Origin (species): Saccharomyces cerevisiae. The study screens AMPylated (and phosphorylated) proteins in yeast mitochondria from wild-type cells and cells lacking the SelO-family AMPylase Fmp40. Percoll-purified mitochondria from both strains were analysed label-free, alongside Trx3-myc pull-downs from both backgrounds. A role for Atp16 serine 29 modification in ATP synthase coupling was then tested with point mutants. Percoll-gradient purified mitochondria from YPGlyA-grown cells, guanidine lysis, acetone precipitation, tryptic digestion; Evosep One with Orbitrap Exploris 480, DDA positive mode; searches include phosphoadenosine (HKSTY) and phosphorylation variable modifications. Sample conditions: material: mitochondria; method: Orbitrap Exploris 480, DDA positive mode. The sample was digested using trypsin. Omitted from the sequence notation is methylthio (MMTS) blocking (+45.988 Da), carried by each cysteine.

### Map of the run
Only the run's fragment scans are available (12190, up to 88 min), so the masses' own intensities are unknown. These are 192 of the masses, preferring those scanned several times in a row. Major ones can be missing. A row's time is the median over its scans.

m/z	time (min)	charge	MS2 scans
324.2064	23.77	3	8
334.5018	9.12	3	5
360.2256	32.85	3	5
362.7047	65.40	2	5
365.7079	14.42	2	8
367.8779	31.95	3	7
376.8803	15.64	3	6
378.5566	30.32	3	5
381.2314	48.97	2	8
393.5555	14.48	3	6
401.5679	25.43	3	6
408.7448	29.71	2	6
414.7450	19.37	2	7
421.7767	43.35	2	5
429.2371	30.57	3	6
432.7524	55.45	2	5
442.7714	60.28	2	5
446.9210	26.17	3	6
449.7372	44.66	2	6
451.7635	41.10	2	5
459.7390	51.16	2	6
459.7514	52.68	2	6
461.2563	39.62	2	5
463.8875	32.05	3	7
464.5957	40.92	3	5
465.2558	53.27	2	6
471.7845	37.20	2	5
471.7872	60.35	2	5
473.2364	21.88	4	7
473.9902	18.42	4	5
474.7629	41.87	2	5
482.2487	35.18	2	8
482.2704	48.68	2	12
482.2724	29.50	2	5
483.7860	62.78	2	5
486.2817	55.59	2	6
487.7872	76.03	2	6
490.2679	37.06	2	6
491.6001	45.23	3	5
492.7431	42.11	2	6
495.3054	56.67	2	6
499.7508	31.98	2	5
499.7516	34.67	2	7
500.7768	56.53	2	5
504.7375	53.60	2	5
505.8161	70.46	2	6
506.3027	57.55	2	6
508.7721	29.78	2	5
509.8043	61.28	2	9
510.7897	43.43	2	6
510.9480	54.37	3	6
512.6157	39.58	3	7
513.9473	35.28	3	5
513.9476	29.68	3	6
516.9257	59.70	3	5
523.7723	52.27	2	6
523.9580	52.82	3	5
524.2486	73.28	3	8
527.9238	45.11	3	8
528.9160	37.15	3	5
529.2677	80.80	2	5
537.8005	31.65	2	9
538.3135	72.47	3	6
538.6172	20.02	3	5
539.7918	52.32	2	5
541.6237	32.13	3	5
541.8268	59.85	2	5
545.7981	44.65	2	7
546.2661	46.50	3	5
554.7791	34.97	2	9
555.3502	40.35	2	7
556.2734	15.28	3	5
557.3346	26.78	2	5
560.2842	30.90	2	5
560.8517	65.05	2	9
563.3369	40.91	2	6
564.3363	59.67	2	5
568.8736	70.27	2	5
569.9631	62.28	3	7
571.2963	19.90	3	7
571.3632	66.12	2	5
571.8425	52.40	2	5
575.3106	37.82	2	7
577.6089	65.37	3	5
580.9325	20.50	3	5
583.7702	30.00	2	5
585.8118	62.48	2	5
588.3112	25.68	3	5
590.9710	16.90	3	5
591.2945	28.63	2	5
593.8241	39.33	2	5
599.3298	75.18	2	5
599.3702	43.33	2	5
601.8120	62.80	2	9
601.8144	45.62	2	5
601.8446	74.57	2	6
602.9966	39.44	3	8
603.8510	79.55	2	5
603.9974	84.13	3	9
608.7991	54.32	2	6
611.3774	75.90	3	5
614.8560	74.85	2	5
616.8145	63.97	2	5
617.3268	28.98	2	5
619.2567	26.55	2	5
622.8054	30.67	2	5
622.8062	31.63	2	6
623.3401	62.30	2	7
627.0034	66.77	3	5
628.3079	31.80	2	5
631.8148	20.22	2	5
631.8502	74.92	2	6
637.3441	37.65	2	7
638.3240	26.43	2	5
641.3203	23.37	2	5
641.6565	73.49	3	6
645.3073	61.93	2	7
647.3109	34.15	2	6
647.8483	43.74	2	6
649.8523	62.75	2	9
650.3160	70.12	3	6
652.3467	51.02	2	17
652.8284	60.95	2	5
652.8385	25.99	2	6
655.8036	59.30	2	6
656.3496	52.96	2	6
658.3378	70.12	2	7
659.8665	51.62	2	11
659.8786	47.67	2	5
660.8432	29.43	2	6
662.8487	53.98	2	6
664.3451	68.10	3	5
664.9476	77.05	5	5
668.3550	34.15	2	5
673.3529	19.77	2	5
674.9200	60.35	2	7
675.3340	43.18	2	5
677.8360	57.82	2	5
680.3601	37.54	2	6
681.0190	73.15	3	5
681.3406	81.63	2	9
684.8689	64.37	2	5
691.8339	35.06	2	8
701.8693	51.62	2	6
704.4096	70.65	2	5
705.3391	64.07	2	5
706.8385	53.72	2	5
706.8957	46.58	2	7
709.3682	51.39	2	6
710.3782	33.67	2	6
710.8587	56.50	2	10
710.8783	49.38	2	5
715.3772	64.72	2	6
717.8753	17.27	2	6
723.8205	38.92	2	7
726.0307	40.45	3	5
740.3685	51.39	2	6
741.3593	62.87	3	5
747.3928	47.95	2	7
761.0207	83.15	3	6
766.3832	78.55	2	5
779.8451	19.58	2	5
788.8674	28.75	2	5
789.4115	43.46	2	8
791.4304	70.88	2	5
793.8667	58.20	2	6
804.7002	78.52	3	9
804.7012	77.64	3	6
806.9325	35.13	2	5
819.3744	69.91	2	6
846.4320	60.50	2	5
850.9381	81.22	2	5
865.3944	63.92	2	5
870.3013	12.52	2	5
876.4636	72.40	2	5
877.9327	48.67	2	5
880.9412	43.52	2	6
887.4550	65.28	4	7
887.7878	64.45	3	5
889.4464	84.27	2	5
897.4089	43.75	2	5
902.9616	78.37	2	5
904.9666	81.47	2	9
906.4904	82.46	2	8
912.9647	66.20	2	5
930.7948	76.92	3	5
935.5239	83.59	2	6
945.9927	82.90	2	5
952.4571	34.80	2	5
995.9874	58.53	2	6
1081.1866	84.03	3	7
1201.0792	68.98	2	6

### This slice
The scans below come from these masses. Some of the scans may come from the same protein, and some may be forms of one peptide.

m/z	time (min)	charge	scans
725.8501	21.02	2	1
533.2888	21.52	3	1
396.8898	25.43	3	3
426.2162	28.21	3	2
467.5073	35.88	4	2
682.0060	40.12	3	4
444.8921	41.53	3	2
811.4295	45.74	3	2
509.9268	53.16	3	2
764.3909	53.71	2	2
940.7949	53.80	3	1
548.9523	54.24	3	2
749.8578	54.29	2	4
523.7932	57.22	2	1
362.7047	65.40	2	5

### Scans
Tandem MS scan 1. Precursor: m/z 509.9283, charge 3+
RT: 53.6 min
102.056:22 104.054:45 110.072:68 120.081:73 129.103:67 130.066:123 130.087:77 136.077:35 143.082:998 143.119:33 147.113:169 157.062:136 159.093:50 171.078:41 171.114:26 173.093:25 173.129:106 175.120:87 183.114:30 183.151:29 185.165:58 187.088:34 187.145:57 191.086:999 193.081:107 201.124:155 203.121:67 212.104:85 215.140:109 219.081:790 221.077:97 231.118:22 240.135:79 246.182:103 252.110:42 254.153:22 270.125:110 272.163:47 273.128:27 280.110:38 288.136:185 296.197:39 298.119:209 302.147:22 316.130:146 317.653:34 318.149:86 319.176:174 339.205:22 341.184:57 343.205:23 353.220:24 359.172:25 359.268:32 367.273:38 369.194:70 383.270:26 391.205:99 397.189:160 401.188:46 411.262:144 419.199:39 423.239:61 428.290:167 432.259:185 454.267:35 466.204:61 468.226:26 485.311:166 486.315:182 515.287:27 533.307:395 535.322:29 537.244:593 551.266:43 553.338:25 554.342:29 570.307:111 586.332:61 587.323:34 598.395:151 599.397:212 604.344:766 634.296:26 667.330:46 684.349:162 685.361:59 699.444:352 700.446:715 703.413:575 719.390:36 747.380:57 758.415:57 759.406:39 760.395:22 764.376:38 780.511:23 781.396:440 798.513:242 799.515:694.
Candidate: HNVDAPIPNFFTR [0.90]
Labelled peaks: H immonium = 110.07 | F immonium = 120.08 | y1 = 175.12 | b2 = 252.11 | b6++ = 317.65 | y6++ = 391.21 | y3 = 423.24 | b4 = 466.20 | b5 = 537.24 | y4 = 570.31 | b6 = 634.30 | y5-NH3 = 667.33 | y5 = 684.35 | a7 = 719.39 | b7 = 747.38 | y6-NH3 = 764.38 | y6 = 781.40

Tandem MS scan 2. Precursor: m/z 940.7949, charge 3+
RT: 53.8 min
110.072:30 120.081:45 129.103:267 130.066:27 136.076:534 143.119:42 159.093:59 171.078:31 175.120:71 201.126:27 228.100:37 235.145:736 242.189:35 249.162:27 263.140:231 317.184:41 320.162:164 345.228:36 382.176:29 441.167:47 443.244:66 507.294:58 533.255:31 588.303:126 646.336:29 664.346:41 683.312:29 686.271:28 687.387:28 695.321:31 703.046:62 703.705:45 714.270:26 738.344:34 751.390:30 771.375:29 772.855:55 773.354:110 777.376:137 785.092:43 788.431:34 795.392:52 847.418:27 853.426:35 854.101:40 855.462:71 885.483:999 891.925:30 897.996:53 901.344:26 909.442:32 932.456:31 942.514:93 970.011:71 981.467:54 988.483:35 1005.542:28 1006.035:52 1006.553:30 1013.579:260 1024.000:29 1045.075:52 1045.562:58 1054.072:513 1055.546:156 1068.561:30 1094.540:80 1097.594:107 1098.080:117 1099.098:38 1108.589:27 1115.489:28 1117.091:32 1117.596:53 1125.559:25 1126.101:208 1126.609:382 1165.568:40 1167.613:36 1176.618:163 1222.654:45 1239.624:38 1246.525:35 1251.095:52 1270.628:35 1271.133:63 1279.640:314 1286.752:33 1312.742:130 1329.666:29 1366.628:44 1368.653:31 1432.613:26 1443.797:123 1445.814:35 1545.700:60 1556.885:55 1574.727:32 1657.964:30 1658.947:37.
Candidate: YVGCTGSPAGSHTIMWLKPTVNEVAR [0.99]
Labelled peaks: H immonium = 110.07 | Y immonium = 136.08 | W immonium = 159.09 | y1 = 175.12 | internal TV = 201.13 | a2 = 235.15 | internal LK = 242.19 | b2 = 263.14 | b3 = 320.16 | y3 = 345.23 | y8++ = 443.24 | y9++ = 507.29 | y5 = 588.30 | a7 = 686.27 | y6 = 687.39 | b7 = 714.27 | y7 = 788.43 | y24+++ = 853.43 | y8 = 885.48 | y15++ = 898.00 | y17++ = 970.01 | y18++ = 1005.54 | y18++ iso1 = 1006.04 | y9 = 1013.58 | y19-H2O++ = 1045.08 | y19-NH3++ = 1045.56 | y19++ = 1054.07 | y20++ = 1097.59 | y21-H2O++ = 1117.09 | y21-NH3++ = 1117.60 | y21++ = 1126.10 | y21++ iso1 = 1126.61 | b22-NH3++ = 1165.57 | y22-H2O++ = 1167.61 | y22++ = 1176.62 | b13-H2O = 1246.53 | y23++ = 1251.10 | y24-H2O++ = 1270.63 | y24-NH3++ = 1271.13 | y24++ = 1279.64 | y11 = 1312.74 | y12 = 1443.80 | y13 = 1556.89

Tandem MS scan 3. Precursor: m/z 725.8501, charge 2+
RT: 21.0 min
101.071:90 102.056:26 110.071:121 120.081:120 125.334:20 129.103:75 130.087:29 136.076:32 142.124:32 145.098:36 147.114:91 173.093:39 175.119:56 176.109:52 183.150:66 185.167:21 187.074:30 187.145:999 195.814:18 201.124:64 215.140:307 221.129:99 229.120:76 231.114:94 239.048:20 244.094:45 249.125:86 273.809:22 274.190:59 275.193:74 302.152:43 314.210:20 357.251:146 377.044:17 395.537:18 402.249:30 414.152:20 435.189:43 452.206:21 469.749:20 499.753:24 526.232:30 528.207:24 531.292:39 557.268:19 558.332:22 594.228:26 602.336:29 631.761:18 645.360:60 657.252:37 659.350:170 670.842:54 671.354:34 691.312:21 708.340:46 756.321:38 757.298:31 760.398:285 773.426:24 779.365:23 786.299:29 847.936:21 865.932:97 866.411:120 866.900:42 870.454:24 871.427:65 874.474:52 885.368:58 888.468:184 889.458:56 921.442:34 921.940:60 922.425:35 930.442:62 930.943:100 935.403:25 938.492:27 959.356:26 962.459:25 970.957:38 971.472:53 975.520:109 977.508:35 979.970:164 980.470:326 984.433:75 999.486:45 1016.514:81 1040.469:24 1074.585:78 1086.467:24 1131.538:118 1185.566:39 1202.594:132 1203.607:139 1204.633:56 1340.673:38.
Candidate: FTADQQTGAENLR [0.99]
Labelled peaks: Q immonium = 101.07 | E immonium = 102.06 | F immonium = 120.08 | y1 = 175.12 | a2 = 221.13 | b2-H2O = 231.11 | b2 = 249.13 | b3-H2O = 302.15 | y3 = 402.25 | b4 = 435.19 | y9-H2O++ = 499.75 | y4 = 531.29 | y10-H2O++ = 557.27 | y5 = 602.34 | y6 = 659.35 | b6 = 691.31 | y7 = 760.40 | y8-H2O = 870.45 | y8-NH3 = 871.43 | y8 = 888.47 | y9-NH3 = 999.49 | y9 = 1016.51 | y10 = 1131.54 | y11-NH3 = 1185.57 | y11 = 1202.59 | y11 iso1 = 1203.61
Probably mixed in: TIVESSSEHEVTTQSSNPIK, 3+, precursor 725.02. Ions: y1 = 147.11 | b2 = 215.14 | b3 = 314.21 | y3 = 357.25 | y5 = 558.33 | y6 = 645.36 | y9 = 975.52 | y10 = 1074.59

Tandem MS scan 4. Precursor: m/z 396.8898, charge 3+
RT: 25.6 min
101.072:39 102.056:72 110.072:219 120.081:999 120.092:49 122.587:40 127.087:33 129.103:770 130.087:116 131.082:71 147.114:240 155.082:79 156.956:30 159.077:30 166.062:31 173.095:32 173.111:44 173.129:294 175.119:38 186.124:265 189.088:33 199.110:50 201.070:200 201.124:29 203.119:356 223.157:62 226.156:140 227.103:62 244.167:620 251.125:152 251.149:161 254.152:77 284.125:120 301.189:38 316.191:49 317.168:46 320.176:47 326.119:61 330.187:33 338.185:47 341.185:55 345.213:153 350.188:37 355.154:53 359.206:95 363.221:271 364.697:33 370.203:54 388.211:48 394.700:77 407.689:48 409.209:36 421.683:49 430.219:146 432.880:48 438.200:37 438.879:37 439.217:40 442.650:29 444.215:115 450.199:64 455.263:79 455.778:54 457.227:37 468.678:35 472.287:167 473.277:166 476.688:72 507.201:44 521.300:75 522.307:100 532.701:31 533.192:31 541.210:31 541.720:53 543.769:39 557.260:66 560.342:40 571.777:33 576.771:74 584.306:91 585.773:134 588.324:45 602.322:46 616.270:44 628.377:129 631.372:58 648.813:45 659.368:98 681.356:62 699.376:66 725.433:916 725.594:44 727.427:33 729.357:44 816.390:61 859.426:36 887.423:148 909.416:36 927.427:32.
Candidate: FMGKPGVLSPR [0.99]
Labelled peaks: F immonium = 120.08 | y1 = 175.12 | a2 = 251.13 | internal PGV = 254.15 | b7-H2O++ = 350.19 | y3 = 359.21 | y7++ = 363.22 | y4-NH3 = 455.26 | y9++ = 455.78 | y4 = 472.29 | y10++ = 521.30 | y6 = 628.38 | b7-H2O = 699.38 | y7 = 725.43

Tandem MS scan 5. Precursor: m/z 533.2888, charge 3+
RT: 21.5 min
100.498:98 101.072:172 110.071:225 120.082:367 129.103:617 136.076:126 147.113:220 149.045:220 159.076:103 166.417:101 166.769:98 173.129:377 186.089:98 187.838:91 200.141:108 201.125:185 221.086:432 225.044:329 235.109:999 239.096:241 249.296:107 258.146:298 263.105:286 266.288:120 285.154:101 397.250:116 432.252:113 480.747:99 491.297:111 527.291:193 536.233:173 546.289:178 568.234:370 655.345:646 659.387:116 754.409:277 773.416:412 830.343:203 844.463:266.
Candidate: KPETAQVANINGIDK [0.99]
Labelled peaks: Q immonium = 101.07 | y1-H2O = 129.10 | y1 = 147.11 | internal VAN = 285.15 | y4 = 432.25 | b5 = 527.29 | y5 = 546.29 | b6 = 655.35 | b7 = 754.41 | y7 = 773.42 | y8 = 844.46

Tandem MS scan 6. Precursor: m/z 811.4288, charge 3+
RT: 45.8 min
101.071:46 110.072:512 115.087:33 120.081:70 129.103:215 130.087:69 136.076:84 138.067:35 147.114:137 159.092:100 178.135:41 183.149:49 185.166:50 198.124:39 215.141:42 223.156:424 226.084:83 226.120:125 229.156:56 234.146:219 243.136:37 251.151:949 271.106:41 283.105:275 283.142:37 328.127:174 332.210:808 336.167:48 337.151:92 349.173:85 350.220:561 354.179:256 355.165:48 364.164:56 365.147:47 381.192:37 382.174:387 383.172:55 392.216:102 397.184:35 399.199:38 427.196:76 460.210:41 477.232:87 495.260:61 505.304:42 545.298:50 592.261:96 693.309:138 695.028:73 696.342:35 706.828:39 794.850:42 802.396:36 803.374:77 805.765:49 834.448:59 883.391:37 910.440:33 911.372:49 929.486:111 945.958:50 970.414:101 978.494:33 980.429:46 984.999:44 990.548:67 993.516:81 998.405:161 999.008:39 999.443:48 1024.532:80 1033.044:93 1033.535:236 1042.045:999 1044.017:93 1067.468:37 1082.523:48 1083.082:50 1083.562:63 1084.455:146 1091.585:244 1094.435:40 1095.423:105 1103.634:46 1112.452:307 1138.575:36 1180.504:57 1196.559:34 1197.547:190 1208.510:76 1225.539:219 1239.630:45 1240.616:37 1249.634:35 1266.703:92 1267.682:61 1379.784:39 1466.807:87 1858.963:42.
Candidate: HLVPQGNGYSLYIRPTMIGTSK [0.99]
Labelled peaks: Q immonium = 101.07 | H immonium = 110.07 | y1-H2O = 129.10 | y1-NH3 = 130.09 | Y immonium = 136.08 | y1 = 147.11 | internal PQ-CO = 198.12 | a2 = 223.16 | internal PQ = 226.12 | y2 = 234.15 | b2 = 251.15 | internal PQG = 283.14 | b3-H2O = 332.21 | b3 = 350.22 | y4 = 392.22 | internal PQGN = 397.18 | y5 = 505.30 | y19+++ = 695.03 | prec-NH3+++ = 805.77 | y8 = 834.45 | y17++ = 929.49 | y18-NH3++ = 985.00 | y9 = 990.55 | y18++ = 993.52 | y19-H2O++ = 1033.04 | y19-NH3++ = 1033.54 | y19++ = 1042.05 | y20++ = 1091.59 | y10 = 1103.63 | y11 = 1266.70 | y12 = 1379.78 | y13 = 1466.81

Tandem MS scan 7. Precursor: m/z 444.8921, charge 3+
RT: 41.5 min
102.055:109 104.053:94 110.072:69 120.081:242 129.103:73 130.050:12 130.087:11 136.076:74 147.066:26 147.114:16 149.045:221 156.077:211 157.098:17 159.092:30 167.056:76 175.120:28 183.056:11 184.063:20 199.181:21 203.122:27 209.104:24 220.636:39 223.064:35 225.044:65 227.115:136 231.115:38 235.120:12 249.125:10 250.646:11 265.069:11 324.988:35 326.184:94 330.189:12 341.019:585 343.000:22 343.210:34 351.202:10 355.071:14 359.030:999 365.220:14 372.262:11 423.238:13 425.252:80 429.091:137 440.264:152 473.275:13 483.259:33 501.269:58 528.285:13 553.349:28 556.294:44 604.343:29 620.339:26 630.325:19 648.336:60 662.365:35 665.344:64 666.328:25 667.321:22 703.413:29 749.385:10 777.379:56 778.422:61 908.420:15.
Candidate: KLDGSFEMVVAH [0.99]
Labelled peaks: E immonium = 102.06 | M immonium = 104.05 | H immonium = 110.07 | F immonium = 120.08 | y1 = 156.08 | y2-H2O = 209.10 | y2 = 227.12 | y3 = 326.18 | internal MVV = 330.19 | y4 = 425.25 | a5 = 473.28 | b5-H2O = 483.26 | b5 = 501.27 | y5 = 556.29 | a6 = 620.34 | b6-H2O = 630.33 | b6 = 648.34 | y6-H2O = 667.32 | a7 = 749.39 | b7 = 777.38 | b8 = 908.42

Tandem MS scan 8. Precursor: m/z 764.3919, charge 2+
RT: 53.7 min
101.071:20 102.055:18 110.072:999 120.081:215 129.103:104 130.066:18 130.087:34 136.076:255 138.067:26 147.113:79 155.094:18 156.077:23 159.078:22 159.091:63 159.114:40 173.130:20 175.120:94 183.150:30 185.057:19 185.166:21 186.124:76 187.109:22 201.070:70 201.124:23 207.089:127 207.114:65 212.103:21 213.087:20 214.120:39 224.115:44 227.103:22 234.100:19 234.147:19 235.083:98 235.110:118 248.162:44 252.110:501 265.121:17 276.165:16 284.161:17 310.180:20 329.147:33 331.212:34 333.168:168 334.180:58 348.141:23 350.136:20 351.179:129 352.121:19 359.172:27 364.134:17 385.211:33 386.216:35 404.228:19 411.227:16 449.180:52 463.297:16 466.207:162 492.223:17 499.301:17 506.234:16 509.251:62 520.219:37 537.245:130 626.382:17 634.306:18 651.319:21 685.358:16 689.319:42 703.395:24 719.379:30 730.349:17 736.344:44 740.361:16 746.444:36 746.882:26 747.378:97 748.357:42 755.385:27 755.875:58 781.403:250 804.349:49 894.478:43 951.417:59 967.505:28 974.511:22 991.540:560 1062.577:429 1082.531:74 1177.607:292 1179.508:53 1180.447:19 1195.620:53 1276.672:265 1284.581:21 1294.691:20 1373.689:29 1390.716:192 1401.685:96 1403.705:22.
Same neutral mass as scan 1, at another charge and at about the same time. Shared peaks include that scan's b2, b4, b5, b7, y1 and y6.
Candidate: HNVDAPIPNFFTR [0.99]
Labelled peaks: H immonium = 110.07 | F immonium = 120.08 | y1 = 175.12 | internal NV-CO = 186.12 | internal PN = 212.10 | internal NV = 214.12 | a2 = 224.12 | b2-H2O = 234.10 | b2-NH3 = 235.08 | b2 = 252.11 | y2 = 276.17 | internal NVD = 329.15 | b3-H2O = 333.17 | b3 = 351.18 | internal PNF = 359.17 | b4-NH3 = 449.18 | b4 = 466.21 | a5 = 509.25 | b5-NH3 = 520.22 | b5 = 537.25 | b7-NH3 = 730.35 | b7 = 747.38 | prec-H2O++ = 755.39 | prec-NH3++ = 755.88 | y6 = 781.40 | y8-NH3 = 974.51 | y8 = 991.54 | y9 = 1062.58 | y10 = 1177.61 | y11 = 1276.67 | y12-NH3 = 1373.69 | y12 = 1390.72

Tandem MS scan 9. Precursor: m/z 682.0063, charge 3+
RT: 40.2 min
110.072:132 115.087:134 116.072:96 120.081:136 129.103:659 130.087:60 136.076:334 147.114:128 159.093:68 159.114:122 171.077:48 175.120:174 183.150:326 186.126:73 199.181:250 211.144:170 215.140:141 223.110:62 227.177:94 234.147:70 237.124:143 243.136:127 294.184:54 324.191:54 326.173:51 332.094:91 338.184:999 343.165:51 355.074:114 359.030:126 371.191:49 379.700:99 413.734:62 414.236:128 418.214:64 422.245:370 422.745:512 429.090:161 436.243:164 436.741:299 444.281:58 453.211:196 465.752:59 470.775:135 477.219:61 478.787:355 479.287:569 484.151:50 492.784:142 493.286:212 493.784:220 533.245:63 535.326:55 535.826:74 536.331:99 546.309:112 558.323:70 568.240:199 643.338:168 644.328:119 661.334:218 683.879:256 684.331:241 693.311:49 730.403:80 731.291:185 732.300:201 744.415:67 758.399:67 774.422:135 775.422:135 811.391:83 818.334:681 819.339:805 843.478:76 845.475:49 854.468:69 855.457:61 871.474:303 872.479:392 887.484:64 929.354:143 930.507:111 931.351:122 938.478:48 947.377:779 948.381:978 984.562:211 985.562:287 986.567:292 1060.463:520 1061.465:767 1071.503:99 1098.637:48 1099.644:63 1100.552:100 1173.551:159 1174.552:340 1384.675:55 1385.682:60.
Candidate: KGTMKDPIIIESYDDYR [0.99]
Labelled peaks: Y immonium = 136.08 | y1 = 175.12 | b2 = 186.13 | internal DPI = 326.17 | y2 = 338.18 | b7-NH3++ = 371.19 | b7++ = 379.70 | b4 = 418.21 | b8++ = 436.24 | y3 = 453.21 | b9++ = 492.78 | b5 = 546.31 | y4 = 568.24 | b6 = 661.33 | b7 = 758.40 | y6 = 818.33 | a8 = 843.48 | b8 = 871.47 | y7 = 947.38 | b9 = 984.56 | y8 = 1060.46 | y9 = 1173.55

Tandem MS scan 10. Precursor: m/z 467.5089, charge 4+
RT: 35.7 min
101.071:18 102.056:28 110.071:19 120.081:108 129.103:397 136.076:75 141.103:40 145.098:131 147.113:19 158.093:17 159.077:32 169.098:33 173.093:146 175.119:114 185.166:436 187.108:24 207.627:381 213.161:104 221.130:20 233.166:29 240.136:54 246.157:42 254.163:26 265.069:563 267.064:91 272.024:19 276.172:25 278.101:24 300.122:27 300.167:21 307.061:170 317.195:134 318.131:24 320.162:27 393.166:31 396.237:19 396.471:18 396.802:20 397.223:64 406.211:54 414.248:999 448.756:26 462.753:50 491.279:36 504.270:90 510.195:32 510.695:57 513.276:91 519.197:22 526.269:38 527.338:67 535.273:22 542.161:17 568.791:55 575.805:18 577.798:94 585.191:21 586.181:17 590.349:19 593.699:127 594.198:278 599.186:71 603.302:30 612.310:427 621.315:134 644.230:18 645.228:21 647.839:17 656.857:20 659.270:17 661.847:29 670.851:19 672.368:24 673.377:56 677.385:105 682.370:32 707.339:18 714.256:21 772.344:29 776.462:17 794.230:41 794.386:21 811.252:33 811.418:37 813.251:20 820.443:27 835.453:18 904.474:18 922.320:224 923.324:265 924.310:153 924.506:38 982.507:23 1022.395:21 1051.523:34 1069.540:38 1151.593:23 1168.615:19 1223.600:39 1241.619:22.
Candidate: TAFKPHELTESVLPAAR [0.99]
Labelled peaks: E immonium = 102.06 | H immonium = 110.07 | F immonium = 120.08 | internal PA-CO = 141.10 | a2 = 145.10 | y1-NH3 = 158.09 | internal PA = 169.10 | b2 = 173.09 | y1 = 175.12 | internal VL-CO = 185.17 | internal SV = 187.11 | y4++ = 207.63 | internal VL = 213.16 | internal PAA = 240.14 | y2 = 246.16 | internal FK = 276.17 | internal TES-H2O = 300.12 | y3-NH3 = 300.17 | y3 = 317.20 | internal TES = 318.13 | b3 = 320.16 | y4-H2O = 396.24 | y4-NH3 = 397.22 | b7++ = 406.21 | y4 = 414.25 | b8++ = 462.75 | b9-H2O++ = 504.27 | b9++ = 513.28 | b10-H2O++ = 568.79 | b10++ = 577.80 | b11-H2O++ = 612.31 | b11++ = 621.32 | b12++ = 670.85 | b6 = 682.37 | internal PHELTE = 707.34 | b7-NH3 = 794.39 | b7 = 811.42 | b8 = 924.51 | y11-NH3 = 1168.62 | b11-H2O = 1223.60 | b11 = 1241.62

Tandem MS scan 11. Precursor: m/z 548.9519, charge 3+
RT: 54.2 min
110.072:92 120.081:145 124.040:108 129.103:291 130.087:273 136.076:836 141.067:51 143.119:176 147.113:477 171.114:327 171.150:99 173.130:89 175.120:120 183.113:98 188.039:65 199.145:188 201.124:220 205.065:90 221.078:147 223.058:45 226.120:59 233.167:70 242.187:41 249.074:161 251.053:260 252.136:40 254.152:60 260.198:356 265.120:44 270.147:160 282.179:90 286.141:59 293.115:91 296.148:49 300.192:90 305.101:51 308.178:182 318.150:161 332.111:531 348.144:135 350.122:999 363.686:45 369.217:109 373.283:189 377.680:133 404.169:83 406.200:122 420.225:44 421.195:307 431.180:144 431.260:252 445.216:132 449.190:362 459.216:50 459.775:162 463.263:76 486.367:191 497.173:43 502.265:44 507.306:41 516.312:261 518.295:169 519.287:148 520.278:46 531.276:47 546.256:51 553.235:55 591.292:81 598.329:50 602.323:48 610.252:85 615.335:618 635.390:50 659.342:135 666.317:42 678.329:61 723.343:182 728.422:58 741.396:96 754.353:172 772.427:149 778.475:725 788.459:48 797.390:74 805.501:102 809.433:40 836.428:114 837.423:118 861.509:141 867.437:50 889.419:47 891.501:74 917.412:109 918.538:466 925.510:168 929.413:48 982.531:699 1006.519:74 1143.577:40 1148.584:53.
Candidate: not identified

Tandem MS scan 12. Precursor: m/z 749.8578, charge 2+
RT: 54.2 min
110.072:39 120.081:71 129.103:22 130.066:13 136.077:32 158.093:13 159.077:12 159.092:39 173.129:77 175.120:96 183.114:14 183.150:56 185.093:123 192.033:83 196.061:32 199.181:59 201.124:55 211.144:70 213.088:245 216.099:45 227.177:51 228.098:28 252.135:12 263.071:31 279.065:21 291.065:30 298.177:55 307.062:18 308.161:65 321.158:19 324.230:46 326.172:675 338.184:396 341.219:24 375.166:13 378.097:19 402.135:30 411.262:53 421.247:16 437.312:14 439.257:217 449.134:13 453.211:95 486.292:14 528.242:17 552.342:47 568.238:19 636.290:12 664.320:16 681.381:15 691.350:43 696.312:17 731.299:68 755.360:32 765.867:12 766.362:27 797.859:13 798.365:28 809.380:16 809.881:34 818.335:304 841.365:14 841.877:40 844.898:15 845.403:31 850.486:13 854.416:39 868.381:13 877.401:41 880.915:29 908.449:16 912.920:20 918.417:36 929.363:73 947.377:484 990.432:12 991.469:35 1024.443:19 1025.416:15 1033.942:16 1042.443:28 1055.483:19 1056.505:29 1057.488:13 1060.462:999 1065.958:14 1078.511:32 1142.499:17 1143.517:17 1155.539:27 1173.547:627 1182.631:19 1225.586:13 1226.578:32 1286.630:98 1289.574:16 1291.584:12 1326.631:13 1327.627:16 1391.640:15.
Compared with scan 9, this peptide measures about 545.30 Da lighter. Shared peaks include scan 9's y1, y2, y3, y4, y6, y7, y8 and y9. Shifted by that mass: scan 9's b8 to 326.17 (b3 here), b9 to 439.26 (b4 here).
Candidate: DPIIIESYDDYR [0.99]
Labelled peaks: Y immonium = 136.08 | y1-NH3 = 158.09 | y1 = 175.12 | internal PI-CO = 183.15 | a2 = 185.09 | internal II-CO = 199.18 | internal PI = 211.14 | b2 = 213.09 | internal II = 227.18 | a3 = 298.18 | b3-H2O = 308.16 | y2-NH3 = 321.16 | internal PII = 324.23 | b3 = 326.17 | y2 = 338.18 | a4 = 411.26 | b4-H2O = 421.25 | internal PIII = 437.31 | b4 = 439.26 | y3 = 453.21 | b5 = 552.34 | y4 = 568.24 | b6 = 681.38 | y5 = 731.30 | y6 = 818.34 | y7-H2O = 929.36 | y7 = 947.38 | y8-H2O = 1042.44 | y8 = 1060.46 | b10-H2O = 1143.52 | y9-H2O = 1155.54 | y9 = 1173.55 | y10 = 1286.63

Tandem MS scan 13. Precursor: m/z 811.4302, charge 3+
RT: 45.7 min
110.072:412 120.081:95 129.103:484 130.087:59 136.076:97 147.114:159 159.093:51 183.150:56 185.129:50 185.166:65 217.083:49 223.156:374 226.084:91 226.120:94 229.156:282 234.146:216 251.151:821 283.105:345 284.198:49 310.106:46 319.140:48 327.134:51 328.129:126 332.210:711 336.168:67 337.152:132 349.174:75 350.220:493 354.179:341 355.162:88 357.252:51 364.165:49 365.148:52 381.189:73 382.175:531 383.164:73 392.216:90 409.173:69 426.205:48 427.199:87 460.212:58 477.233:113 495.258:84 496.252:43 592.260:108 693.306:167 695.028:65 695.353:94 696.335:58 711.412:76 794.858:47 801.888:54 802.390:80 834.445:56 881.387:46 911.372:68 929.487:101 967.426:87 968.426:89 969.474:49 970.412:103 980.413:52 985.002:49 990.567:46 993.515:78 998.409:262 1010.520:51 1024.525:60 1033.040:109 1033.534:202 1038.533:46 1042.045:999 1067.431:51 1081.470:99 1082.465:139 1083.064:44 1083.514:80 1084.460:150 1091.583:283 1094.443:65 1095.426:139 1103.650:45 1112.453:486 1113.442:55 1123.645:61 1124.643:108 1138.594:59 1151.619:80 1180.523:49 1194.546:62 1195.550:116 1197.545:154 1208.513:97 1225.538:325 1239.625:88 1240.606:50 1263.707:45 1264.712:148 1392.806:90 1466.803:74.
The same precursor as scan 6 and at about the same time. The peaks in common include scan 6's y4, y8, y13, y17++, y18++, y19++, y19+++ and y20++.
Candidate: HLVPQGNGYSLYIRPTMIGTSK [0.90]
Labelled peaks: H immonium = 110.07 | y1-H2O = 129.10 | y1-NH3 = 130.09 | Y immonium = 136.08 | y1 = 147.11 | y3-H2O++ = 159.09 | a2 = 223.16 | y2 = 234.15 | b2 = 251.15 | b3-H2O = 332.21 | b3 = 350.22 | y4 = 392.22 | y19+++ = 695.03 | y8 = 834.45 | y17++ = 929.49 | y18-NH3++ = 985.00 | y18++ = 993.52 | y19-H2O++ = 1033.04 | y19-NH3++ = 1033.53 | y19++ = 1042.05 | y20-NH3++ = 1083.06 | y20++ = 1091.58 | y13 = 1466.80

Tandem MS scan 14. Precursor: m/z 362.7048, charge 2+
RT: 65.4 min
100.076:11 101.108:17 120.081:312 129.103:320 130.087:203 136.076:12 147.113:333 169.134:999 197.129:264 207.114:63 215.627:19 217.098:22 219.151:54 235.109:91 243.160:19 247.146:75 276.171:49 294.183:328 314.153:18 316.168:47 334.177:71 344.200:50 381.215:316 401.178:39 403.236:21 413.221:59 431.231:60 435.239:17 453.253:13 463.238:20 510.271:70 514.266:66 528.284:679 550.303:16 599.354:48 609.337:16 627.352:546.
Candidate: VPQQGPV [0.75]
Labelled peaks: y1-H2O = 100.08 | a2 = 169.13 | b2 = 197.13 | b4-H2O = 435.24 | b4 = 453.25 | b5 = 510.27 | y5 = 528.28

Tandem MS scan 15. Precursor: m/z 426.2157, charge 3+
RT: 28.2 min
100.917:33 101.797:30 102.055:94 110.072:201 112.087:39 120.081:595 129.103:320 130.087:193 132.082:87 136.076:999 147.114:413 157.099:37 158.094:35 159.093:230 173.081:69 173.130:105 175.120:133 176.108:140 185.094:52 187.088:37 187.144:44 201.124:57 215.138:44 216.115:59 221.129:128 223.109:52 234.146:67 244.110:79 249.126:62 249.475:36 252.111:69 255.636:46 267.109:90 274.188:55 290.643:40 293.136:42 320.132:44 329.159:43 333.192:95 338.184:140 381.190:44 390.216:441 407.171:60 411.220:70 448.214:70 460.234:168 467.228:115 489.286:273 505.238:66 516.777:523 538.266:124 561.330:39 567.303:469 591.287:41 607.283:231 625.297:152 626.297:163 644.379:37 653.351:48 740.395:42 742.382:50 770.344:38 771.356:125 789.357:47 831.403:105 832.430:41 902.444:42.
Candidate: SIHEASYVGWK [0.99]
Labelled peaks: E immonium = 102.06 | H immonium = 110.07 | y1-H2O = 129.10 | y1-NH3 = 130.09 | Y immonium = 136.08 | y1 = 147.11 | internal VG = 157.10 | W immonium = 159.09 | a2 = 173.13 | b2 = 201.12 | internal GW-CO = 216.12 | internal GW = 244.11 | internal HE = 267.11 | y2 = 333.19 | b3 = 338.18 | y3 = 390.22 | b4 = 467.23 | y4 = 489.29 | b5 = 538.27 | b6-H2O = 607.28 | b6 = 625.30 | b7-H2O = 770.34

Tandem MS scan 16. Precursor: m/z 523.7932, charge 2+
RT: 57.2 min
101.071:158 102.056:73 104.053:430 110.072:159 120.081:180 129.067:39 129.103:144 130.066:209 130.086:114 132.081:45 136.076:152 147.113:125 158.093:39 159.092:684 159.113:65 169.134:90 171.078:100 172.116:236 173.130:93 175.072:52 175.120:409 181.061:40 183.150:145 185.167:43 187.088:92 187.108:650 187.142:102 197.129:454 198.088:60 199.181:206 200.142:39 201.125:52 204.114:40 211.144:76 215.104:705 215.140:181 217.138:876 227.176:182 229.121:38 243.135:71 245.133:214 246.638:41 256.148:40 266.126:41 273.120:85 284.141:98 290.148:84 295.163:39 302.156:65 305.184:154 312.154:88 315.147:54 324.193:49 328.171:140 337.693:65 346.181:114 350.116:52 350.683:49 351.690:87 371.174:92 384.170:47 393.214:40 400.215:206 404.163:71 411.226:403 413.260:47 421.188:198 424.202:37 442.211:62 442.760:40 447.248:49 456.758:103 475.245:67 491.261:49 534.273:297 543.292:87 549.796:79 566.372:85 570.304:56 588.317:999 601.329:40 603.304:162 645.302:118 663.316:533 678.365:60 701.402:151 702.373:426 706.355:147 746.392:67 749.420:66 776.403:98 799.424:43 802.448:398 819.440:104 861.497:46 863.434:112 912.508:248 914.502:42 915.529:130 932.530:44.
Candidate: MLTIPWSAK [0.90]
Labelled peaks: M immonium = 104.05 | y1-H2O = 129.10 | y1-NH3 = 130.09 | y1 = 147.11 | W immonium = 159.09 | y2-H2O = 200.14 | y2-NH3 = 201.13 | a2 = 217.14 | b2 = 245.13 | y3 = 305.18 | b3-H2O = 328.17 | b3 = 346.18 | internal PWS = 371.17 | y7-NH3++ = 393.21 | internal PWSA = 442.21 | y4 = 491.26 | y5-H2O = 570.30 | y5 = 588.32 | y6 = 701.40 | y7 = 802.45 | y8 = 915.53

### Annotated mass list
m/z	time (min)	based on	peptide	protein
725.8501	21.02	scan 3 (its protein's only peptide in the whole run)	FTADQQTGAENLR	IRE1 (rests on one peptide)
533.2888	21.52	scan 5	KPETAQVANINGIDK	TCB1
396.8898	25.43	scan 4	FMGKPGVLSPR	CYC3
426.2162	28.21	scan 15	SIHEASYVGWK	TCB1
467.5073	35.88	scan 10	TAFKPHELTESVLPAAR	QCR2
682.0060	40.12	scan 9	KGTMKDPIIIESYDDYR	COX4
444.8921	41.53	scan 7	KLDGSFEMVVAH	NCP1
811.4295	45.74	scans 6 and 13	HLVPQGNGYSLYIRPTMIGTSK	BAT1
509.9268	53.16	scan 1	HNVDAPIPNFFTR	AVT3
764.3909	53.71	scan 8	HNVDAPIPNFFTR	AVT3
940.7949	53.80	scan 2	YVGCTGSPAGSHTIMWLKPTVNEVAR	COX4
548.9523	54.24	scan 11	unassigned	-
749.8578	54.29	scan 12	DPIIIESYDDYR	COX4
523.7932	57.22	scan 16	MLTIPWSAK	BAT1
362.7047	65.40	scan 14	VPQQGPV (uncertain)	SCT1, if the peptide is right

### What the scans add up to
- Scans 2, 9 and 12: 3 peptides of Cytochrome c oxidase subunit 4, mitochondrial (COX4, P04037). These scans cover residues 91-133 of its 155 residues.
- Scans 5 and 15: 2 peptides of Tricalbin-1 (TCB1, Q12466). These scans cover residues 13-27 and 59-69 of its 1186 residues.
- Scans 6, 13 and 16: 2 peptides of Branched-chain-amino-acid aminotransferase, mitochondrial (BAT1, P38891). These scans cover residues 55-63 and 148-169 of its 393 residues.